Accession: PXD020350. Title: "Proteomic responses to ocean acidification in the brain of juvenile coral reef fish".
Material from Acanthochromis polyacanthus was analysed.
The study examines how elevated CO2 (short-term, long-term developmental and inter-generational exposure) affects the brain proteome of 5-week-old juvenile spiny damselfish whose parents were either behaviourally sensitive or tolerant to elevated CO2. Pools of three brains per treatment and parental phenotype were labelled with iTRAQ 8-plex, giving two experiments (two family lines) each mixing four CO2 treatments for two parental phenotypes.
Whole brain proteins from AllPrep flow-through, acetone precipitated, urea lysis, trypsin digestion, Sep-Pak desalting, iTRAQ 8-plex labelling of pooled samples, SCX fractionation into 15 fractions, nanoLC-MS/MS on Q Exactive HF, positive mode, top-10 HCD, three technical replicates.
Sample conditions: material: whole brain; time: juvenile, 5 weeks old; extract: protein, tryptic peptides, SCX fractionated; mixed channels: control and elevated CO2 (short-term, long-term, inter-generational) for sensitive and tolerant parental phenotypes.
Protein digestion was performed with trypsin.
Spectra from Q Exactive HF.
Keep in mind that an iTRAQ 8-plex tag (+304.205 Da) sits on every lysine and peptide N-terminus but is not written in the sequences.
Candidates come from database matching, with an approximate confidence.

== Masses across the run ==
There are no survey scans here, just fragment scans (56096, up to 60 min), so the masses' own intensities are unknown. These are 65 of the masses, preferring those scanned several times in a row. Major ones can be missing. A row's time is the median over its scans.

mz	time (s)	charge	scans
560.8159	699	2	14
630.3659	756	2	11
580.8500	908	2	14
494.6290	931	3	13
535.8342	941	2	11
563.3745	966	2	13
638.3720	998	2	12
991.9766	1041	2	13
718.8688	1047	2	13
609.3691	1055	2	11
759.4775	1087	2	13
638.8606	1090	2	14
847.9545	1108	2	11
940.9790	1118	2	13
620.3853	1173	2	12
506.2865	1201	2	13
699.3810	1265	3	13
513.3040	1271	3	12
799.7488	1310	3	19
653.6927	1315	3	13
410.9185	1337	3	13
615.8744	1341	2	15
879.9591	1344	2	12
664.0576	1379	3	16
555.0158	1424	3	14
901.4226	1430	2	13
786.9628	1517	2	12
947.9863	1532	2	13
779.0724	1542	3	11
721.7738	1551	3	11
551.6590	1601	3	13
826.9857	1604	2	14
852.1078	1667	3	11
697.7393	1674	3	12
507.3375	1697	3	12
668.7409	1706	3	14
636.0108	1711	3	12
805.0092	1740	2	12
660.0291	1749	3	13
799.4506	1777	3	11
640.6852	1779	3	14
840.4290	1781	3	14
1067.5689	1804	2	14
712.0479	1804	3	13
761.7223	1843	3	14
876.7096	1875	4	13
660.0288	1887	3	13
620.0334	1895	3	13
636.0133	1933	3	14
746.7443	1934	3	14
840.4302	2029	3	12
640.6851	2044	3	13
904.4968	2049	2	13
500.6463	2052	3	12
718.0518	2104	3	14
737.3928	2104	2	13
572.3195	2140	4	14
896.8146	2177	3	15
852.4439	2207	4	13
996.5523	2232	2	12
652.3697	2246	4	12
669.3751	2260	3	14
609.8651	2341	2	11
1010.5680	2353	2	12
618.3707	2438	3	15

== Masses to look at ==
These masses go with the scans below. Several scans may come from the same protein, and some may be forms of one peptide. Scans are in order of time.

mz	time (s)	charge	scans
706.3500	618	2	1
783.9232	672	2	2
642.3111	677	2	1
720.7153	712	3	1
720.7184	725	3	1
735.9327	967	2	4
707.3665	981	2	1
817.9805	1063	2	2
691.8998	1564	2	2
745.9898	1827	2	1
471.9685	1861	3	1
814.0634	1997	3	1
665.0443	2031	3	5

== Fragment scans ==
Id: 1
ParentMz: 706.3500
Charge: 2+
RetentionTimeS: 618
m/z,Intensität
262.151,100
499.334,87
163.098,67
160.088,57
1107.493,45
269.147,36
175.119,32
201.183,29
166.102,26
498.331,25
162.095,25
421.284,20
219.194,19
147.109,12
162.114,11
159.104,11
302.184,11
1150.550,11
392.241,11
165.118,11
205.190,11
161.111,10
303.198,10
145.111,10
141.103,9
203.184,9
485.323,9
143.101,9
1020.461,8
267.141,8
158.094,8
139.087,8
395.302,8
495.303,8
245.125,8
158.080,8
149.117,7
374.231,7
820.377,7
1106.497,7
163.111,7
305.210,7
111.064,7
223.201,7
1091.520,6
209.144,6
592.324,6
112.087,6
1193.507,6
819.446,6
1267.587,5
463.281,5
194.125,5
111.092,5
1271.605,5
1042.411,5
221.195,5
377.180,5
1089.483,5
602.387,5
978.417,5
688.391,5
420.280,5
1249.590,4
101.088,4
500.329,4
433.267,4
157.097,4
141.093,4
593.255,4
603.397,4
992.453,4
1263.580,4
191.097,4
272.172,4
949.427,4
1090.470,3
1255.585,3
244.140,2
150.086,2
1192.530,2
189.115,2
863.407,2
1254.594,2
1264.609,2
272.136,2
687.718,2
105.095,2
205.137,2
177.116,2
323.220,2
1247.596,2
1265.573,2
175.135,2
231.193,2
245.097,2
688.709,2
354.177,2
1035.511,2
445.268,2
Call: SAENISEDSR (prob. 99%)
Fragment annotation: imm. R-NH3 (112.09); y1-NH3 (158.09); y1 (175.12); y2-H2O (244.14); y2-NH3 (245.13); y2 (262.15); whole tag (305.21); y3 (377.18); b1 (392.24); b2-H2O (445.27); b2 (463.28); b3 (592.32); y5 (593.26); b5 (819.45); y7 (820.38); y8 (949.43); y9 (1020.46); b7 (1035.51); b8 (1150.55)

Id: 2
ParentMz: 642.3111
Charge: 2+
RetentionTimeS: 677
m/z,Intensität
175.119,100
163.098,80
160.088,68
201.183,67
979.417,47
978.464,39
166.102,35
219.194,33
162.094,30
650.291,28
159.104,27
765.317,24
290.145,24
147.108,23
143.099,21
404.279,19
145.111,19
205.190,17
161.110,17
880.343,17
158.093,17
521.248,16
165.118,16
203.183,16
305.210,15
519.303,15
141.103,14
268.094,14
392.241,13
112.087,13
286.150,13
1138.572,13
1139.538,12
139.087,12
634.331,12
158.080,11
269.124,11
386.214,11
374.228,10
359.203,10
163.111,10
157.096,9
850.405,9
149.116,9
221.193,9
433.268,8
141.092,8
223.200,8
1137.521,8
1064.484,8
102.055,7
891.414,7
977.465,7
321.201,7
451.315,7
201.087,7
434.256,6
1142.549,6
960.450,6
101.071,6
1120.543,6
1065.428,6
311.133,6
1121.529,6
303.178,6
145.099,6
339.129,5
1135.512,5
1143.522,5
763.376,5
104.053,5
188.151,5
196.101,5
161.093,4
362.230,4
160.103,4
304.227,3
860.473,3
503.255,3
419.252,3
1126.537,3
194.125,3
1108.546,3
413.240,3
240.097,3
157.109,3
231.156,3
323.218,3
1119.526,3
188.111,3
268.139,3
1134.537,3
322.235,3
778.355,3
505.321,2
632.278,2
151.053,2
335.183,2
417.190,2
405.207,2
Call: VDDESMQR (prob. 99%)
Fragment annotation: imm. Q (101.07); imm. E (102.06); imm. M (104.05); imm. R-NH3 (112.09); y1-H2O (157.11); y1-NH3 (158.09); y1 (175.12); y2-NH3 (286.15); y2 (303.18); whole tag (305.21); b1 (404.28); y3-NH3 (417.19); b2 (519.30); y4 (521.25); y5-H2O (632.28); b3 (634.33); y5 (650.29); b4 (763.38); y6 (765.32); b5 (850.41); y7 (880.34)

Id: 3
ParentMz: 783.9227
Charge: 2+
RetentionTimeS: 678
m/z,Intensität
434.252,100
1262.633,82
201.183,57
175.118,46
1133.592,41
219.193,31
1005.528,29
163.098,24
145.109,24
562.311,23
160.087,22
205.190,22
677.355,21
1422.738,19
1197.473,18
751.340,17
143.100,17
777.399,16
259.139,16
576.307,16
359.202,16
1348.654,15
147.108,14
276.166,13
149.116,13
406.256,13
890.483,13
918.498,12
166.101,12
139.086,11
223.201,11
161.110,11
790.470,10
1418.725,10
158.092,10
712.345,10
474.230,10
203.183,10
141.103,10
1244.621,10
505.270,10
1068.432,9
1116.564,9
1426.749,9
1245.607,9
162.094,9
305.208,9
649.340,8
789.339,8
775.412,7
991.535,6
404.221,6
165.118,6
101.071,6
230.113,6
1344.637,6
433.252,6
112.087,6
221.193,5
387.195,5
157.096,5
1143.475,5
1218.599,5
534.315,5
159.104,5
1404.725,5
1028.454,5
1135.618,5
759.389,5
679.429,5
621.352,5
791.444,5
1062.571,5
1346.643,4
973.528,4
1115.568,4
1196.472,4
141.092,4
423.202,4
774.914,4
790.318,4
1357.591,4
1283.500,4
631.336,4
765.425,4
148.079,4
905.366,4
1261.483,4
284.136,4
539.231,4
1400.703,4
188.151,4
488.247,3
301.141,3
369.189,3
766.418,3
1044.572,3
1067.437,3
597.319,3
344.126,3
Call: EQSQLTATQTR (prob. 99%)
Fragment annotation: imm. Q (101.07); imm. R-NH3 (112.09); y1-NH3 (158.09); y1 (175.12); y2-NH3 (259.14); y2 (276.17); whole tag (305.21); y3-NH3 (387.20); y3 (404.22); a1 (406.26); b1 (434.25); y4-NH3 (488.25); y4 (505.27); a2 (534.32); b2 (562.31); y5 (576.31); a3 (621.35); b3-H2O (631.34); b3 (649.34); y6 (677.36); b4-H2O (759.39); prec-H2O^2 (774.91); prec-NH3^2 (775.41); b4 (777.40); b5 (890.48); y8 (918.50); b6-H2O (973.53); b6 (991.54); y9 (1005.53); b7 (1062.57); y10-H2O (1115.57); y10-NH3 (1116.56); y10 (1133.59)

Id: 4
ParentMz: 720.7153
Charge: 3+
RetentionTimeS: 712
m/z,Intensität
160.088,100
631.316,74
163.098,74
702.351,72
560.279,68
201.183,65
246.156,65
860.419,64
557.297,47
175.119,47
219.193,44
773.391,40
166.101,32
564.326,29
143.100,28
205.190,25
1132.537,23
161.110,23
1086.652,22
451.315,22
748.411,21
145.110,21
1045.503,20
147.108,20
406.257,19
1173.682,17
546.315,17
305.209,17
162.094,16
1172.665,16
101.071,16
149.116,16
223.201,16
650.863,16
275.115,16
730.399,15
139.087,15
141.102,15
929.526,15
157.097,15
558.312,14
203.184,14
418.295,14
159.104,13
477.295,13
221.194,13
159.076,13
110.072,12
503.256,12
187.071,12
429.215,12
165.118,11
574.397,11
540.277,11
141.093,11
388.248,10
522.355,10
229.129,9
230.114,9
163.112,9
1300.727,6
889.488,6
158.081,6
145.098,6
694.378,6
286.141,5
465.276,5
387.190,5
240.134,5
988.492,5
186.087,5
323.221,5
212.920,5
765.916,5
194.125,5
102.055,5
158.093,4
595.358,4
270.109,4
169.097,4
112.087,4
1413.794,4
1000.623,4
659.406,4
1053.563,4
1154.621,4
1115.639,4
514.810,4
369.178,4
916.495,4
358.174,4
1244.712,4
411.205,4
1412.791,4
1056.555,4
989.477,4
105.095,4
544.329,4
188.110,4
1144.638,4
Call: LRPGSNVSGQSAAAGGAEAR (prob. 99%)
Fragment annotation: imm. Q (101.07); imm. E (102.06); imm. R-NH3 (112.09); y1-NH3 (158.09); y1 (175.12); int(AGG) (186.09); y2-NH3 (229.13); int(SAA) (230.11); y2 (246.16); y3-NH3 (358.17); b1 (418.30); b6^2 (465.28); y5 (503.26); b7^2 (514.81); y6 (560.28); b2 (574.40); y7 (631.32); b10^2 (650.86); b11^2 (694.38); y8 (702.35); y9 (773.39); y10 (860.42); y12 (1045.50); b8 (1115.64); y13 (1132.54); b9 (1172.67); b10 (1300.73)
Probably mixed in: TASPSPAASPKPPSTR/3 at m/z 720.75, with b2 (477.30); b3 (564.33); b5 (748.41); y7 (1086.65); y8 (1173.68)

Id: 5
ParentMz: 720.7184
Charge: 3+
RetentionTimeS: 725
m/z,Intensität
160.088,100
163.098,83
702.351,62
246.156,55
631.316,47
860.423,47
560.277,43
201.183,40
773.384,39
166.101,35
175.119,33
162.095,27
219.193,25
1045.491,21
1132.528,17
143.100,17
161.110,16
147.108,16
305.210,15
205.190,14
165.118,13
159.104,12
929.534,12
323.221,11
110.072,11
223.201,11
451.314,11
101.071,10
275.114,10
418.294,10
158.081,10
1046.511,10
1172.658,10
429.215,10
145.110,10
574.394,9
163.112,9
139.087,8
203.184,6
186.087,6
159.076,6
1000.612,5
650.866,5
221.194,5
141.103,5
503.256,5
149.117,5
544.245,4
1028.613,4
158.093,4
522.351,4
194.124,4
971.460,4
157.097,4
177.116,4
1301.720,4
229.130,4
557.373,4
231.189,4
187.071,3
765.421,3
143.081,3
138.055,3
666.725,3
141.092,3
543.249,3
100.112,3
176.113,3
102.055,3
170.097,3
Same precursor as scan 4 and at about the same time. Recurring here: scan 4's y5, y6, y7, y8, y9, y10, y12 and y13.
Call: LRPGSNVSGQSAAAGGAEAR (prob. 99%)
Fragment annotation: imm. Q (101.07); imm. E (102.06); int(AA) (143.08); y1-NH3 (158.09); int(SA) (159.08); y1 (175.12); int(GQ) (186.09); y2-NH3 (229.13); y2 (246.16); whole tag (305.21); b1 (418.29); y4-NH3 (429.22); y5 (503.26); y6-NH3 (543.25); b2-NH3 (557.37); y6 (560.28); b2 (574.39); y7 (631.32); b10^2 (650.87); y8 (702.35); b13^2 (765.42); y9 (773.38); y10 (860.42); b6 (929.53); y11-NH3 (971.46); a7 (1000.61); b7 (1028.61); y12 (1045.49); y13 (1132.53); b9 (1172.66)

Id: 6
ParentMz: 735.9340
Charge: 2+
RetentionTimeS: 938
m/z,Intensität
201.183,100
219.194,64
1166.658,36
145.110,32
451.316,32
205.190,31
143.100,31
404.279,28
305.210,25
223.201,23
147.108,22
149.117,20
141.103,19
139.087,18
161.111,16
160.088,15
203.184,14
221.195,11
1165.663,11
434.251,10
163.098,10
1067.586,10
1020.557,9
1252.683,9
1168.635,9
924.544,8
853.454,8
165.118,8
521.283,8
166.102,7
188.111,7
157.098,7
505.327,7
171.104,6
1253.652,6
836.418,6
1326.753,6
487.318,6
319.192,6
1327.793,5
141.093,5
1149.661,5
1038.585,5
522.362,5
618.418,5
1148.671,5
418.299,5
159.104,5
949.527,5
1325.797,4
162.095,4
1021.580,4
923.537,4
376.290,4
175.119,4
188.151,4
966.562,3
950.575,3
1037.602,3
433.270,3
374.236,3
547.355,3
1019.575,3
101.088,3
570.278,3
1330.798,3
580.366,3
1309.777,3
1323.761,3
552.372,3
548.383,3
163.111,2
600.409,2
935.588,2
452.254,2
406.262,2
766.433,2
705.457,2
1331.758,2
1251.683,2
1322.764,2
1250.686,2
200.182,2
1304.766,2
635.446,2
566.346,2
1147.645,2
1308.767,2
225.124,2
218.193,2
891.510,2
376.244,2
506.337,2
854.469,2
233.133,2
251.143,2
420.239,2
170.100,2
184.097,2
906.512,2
Call: VTISGEEK (prob. 90%)
Fragment annotation: a1 (376.29); b1 (404.28); y1 (451.32); b2-H2O (487.32); b2 (505.33); y2 (580.37); b3-H2O (600.41); b3 (618.42); b4 (705.46); y4 (766.43); y5-NH3 (836.42); y5 (853.45); b6 (891.51); y6-NH3 (949.53); b7 (1020.56); y7 (1067.59)

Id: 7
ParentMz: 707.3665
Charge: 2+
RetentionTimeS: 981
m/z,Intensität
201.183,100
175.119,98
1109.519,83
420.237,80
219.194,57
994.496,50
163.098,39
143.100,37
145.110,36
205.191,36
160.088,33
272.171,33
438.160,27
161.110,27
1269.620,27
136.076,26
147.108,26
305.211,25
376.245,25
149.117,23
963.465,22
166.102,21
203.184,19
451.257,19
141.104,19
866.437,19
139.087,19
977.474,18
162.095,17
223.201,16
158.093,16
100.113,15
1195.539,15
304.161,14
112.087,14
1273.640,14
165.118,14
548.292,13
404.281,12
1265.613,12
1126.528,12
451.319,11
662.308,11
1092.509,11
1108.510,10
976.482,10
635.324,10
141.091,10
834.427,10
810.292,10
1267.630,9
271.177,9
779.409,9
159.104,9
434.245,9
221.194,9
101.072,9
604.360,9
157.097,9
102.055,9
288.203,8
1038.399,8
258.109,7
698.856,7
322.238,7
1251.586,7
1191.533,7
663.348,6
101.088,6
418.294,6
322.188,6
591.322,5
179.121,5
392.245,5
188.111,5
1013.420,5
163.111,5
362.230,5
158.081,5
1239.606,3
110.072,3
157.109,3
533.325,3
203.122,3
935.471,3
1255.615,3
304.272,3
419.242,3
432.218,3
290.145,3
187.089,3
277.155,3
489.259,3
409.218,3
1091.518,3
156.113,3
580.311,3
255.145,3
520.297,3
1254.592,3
Call: DQSAQEYLR (prob. 99%)
Fragment annotation: imm. Q (101.07); imm. E (102.06); imm. R-NH3 (112.09); imm. Y (136.08); y1-H2O (157.11); y1-NH3 (158.09); y1 (175.12); y2-NH3 (271.18); y2 (288.20); whole tag (305.21); a1 (392.25); b1 (420.24); y3-NH3 (434.25); a2 (520.30); b2 (548.29); y4 (580.31); b3 (635.32); prec-NH3^2 (698.86); y6 (779.41); b5 (834.43); y7 (866.44); a6 (935.47); b6 (963.47); y8-H2O (976.48); y8-NH3 (977.47); y8 (994.50); b7-H2O (1108.51); b7-NH3 (1109.52); b7 (1126.53); b8 (1239.61)

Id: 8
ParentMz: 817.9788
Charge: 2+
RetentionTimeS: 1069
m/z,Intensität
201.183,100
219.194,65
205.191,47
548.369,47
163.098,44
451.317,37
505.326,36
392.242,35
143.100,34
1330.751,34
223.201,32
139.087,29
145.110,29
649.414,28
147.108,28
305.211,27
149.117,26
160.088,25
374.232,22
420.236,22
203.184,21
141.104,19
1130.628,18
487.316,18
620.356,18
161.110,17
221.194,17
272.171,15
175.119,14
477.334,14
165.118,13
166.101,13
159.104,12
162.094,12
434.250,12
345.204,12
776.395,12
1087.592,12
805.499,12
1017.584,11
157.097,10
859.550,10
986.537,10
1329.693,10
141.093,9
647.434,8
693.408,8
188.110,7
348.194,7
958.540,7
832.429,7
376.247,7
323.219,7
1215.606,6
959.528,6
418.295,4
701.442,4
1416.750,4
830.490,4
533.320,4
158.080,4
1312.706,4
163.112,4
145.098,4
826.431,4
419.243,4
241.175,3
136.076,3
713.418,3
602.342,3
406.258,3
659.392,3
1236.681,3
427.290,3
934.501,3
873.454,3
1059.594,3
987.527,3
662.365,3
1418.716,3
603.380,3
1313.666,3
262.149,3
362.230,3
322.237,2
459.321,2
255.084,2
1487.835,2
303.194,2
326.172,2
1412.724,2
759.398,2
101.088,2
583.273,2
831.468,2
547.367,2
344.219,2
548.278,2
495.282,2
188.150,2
Call: SLPVEEQPK (prob. 99%)
Fragment annotation: whole tag (305.21); b1 (392.24); y1 (451.32); a2 (477.33); b2-H2O (487.32); b2 (505.33); y2 (548.37); y3-NH3 (659.39); b4 (701.44); b5 (830.49); y5 (934.50); b6 (959.53); a7 (1059.59); b7 (1087.59); y7 (1130.63)

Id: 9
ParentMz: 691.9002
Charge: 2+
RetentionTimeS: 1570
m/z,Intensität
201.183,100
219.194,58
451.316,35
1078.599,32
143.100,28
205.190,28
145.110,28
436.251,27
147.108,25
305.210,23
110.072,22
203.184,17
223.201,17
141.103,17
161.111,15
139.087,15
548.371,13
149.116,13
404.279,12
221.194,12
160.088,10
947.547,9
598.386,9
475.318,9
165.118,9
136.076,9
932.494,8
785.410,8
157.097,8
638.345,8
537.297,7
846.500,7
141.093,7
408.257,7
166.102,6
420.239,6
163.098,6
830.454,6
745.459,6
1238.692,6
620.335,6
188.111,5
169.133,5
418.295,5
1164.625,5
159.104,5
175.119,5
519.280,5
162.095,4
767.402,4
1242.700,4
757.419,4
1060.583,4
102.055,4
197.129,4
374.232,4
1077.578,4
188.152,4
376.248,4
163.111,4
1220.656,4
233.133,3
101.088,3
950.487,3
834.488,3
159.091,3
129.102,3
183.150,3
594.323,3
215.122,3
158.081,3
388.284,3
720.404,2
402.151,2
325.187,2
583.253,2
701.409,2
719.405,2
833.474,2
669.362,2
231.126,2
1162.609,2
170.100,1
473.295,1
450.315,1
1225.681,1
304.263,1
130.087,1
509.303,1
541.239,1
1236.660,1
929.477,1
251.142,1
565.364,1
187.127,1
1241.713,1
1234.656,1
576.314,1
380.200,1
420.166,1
Call: no peptide assigned

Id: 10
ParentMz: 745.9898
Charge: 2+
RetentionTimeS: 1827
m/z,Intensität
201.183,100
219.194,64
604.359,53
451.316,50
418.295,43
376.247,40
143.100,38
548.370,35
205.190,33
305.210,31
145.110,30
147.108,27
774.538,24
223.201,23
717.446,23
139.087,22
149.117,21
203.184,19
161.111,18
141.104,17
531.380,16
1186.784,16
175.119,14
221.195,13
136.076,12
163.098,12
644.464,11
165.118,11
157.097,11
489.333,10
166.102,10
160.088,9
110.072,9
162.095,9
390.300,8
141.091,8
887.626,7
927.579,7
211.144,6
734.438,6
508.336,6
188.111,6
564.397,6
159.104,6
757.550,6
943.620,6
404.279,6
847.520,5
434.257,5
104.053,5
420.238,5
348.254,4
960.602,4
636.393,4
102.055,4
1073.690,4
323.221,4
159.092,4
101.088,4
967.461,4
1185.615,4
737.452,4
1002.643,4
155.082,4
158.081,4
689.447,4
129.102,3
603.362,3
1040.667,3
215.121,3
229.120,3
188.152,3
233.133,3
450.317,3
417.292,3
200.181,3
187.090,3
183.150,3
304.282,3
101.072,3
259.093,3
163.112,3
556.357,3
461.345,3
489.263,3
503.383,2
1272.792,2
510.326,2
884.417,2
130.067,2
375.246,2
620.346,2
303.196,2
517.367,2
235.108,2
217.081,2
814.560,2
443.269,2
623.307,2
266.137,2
Call: AIDIPLIK (prob. 98%)
Fragment annotation: whole tag (305.21); a1 (348.25); b1 (376.25); y1 (451.32); a2 (461.35); b2 (489.33); y2 (564.40); b3 (604.36); a4 (689.45); b4 (717.45); y4 (774.54); y5 (887.63); b6 (927.58); y6 (1002.64); b7 (1040.67)

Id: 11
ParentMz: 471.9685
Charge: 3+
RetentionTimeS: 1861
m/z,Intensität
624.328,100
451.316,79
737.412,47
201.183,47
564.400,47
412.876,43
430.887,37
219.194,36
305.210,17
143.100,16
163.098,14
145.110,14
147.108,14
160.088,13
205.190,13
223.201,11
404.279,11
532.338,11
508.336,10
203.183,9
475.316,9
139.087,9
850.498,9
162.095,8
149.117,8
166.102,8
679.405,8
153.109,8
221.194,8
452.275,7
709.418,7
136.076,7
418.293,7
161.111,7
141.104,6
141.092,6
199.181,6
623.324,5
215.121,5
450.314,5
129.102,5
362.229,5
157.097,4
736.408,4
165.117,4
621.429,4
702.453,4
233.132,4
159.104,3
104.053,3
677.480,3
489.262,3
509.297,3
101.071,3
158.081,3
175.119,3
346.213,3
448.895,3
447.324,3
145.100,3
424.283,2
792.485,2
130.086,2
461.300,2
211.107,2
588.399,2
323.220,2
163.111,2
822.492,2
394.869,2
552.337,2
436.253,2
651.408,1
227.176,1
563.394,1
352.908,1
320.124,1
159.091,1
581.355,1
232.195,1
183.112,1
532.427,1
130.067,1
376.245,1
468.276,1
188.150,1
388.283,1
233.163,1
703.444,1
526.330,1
Call: FGDLILK (prob. 90%) or FGDILLK (prob. 5%)
Fragment annotation (top candidate): whole tag (305.21); a1 (424.28); y1 (451.32); b1 (452.28); b2 (509.30); y2 (564.40); b3 (624.33); y3 (677.48); a4 (709.42); b4 (737.41); b5 (850.50)

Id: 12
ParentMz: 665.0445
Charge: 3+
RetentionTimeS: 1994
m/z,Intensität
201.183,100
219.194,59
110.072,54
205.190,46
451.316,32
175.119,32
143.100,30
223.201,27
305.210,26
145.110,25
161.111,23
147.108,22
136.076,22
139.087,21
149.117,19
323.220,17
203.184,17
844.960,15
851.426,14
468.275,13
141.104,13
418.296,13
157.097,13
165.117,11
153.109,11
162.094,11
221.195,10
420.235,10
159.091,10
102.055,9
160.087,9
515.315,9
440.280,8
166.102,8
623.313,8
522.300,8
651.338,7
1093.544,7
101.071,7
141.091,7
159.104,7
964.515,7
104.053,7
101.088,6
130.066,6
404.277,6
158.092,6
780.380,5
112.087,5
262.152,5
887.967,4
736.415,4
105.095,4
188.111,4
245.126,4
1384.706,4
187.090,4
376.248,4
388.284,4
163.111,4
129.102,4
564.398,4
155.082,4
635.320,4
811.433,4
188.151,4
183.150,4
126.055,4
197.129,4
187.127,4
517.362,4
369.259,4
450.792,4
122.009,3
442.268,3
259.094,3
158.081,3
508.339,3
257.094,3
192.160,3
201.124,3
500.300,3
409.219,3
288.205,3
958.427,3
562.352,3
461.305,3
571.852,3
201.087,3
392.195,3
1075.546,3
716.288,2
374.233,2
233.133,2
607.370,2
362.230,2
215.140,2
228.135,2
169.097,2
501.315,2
Call: YKEIAEELFSR (prob. 99%)
Fragment annotation: imm. E (102.06); imm. R-NH3 (112.09); imm. Y (136.08); y1-NH3 (158.09); y1 (175.12); y2-NH3 (245.13); y2 (262.15); whole tag (305.21); y3-NH3 (392.20); y3 (409.22); a1 (440.28); b2^2 (450.79); b1 (468.28); b3^2 (515.32); y4 (522.30); b4^2 (571.85); b5^2 (607.37); y5 (651.34); b7^2 (736.42); y6 (780.38); y7 (851.43); y8 (964.52); y9-H2O (1075.55); y9 (1093.54)

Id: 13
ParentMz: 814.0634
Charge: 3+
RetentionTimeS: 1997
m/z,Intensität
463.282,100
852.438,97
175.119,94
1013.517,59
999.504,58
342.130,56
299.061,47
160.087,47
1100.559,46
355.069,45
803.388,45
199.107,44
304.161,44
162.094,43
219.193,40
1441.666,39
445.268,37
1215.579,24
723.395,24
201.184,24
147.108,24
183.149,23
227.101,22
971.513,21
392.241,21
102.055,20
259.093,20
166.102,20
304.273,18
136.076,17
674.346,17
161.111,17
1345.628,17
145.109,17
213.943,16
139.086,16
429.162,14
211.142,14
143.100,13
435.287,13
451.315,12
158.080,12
Call: SAPYEFPEDSPIEQLEER (prob. 99%)
Fragment annotation: imm. E (102.06); imm. Y (136.08); y1 (175.12); int(PI-CO) (183.15); int(PE-CO) (199.11); int(PI) (211.14); int(PE) (227.10); int(EE) (259.09); y2 (304.16); int(PED) (342.13); b1 (392.24); int(PEDS) (429.16); a2 (435.29); b2-H2O (445.27); b2 (463.28); y5 (674.35); b4 (723.40); y6 (803.39); b5 (852.44); a6 (971.51); b6 (999.50); y8 (1013.52); y9 (1100.56); y10 (1215.58); y12 (1441.67)

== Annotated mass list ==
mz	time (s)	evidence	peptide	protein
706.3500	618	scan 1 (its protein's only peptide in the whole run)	SAENISEDSR	Phytanoyl-CoA dioxygenase domain-containing protein 1 (A0A3Q1FTF1) (rests on one peptide)
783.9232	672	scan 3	EQSQLTATQTR	Pre-mRNA-processing-splicing factor 8 (A0A3Q1ES95)
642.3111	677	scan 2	VDDESMQR	Pre-mRNA-processing-splicing factor 8 (A0A3Q1ES95)
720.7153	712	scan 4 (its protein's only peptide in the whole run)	LRPGSNVSGQSAAAGGAEAR	Arf-GAP with coiled-coil, ANK repeat and PH domain-containing protein (A0A3Q1EVN5) (rests on one peptide)
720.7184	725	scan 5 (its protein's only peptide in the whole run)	LRPGSNVSGQSAAAGGAEAR	Arf-GAP with coiled-coil, ANK repeat and PH domain-containing protein (A0A3Q1EVN5) (rests on one peptide)
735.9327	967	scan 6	VTISGEEK	AMP deaminase (A0A3Q1EE55)
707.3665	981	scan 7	DQSAQEYLR	protein-tyrosine-phosphatase (A0A3Q1F2V1)
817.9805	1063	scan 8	SLPVEEQPK	Pre-mRNA-processing-splicing factor 8 (A0A3Q1ES95)
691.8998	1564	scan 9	no label	-
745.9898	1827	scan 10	AIDIPLIK	Pre-mRNA-processing-splicing factor 8 (A0A3Q1ES95)
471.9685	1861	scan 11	FGDLILK	Pre-mRNA-processing-splicing factor 8 (A0A3Q1ES95)
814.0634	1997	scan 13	SAPYEFPEDSPIEQLEER	AMP deaminase (A0A3Q1EE55)
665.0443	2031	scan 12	YKEIAEELFSR	AMP deaminase (A0A3Q1EE55)

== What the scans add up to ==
- Scans 2, 3, 8, 10 and 11: 5 peptides of Pre-mRNA-processing-splicing factor 8 (A0A3Q1ES95). These scans cover residues 424-431, 1235-1242, 1854-1862, 1905-1911 and 2038-2048 of its 2338 residues.
- Scans 6, 12 and 13: 3 peptides of AMP deaminase (A0A3Q1EE55). These scans cover residues 73-83, 92-109 and 170-177 of its 830 residues.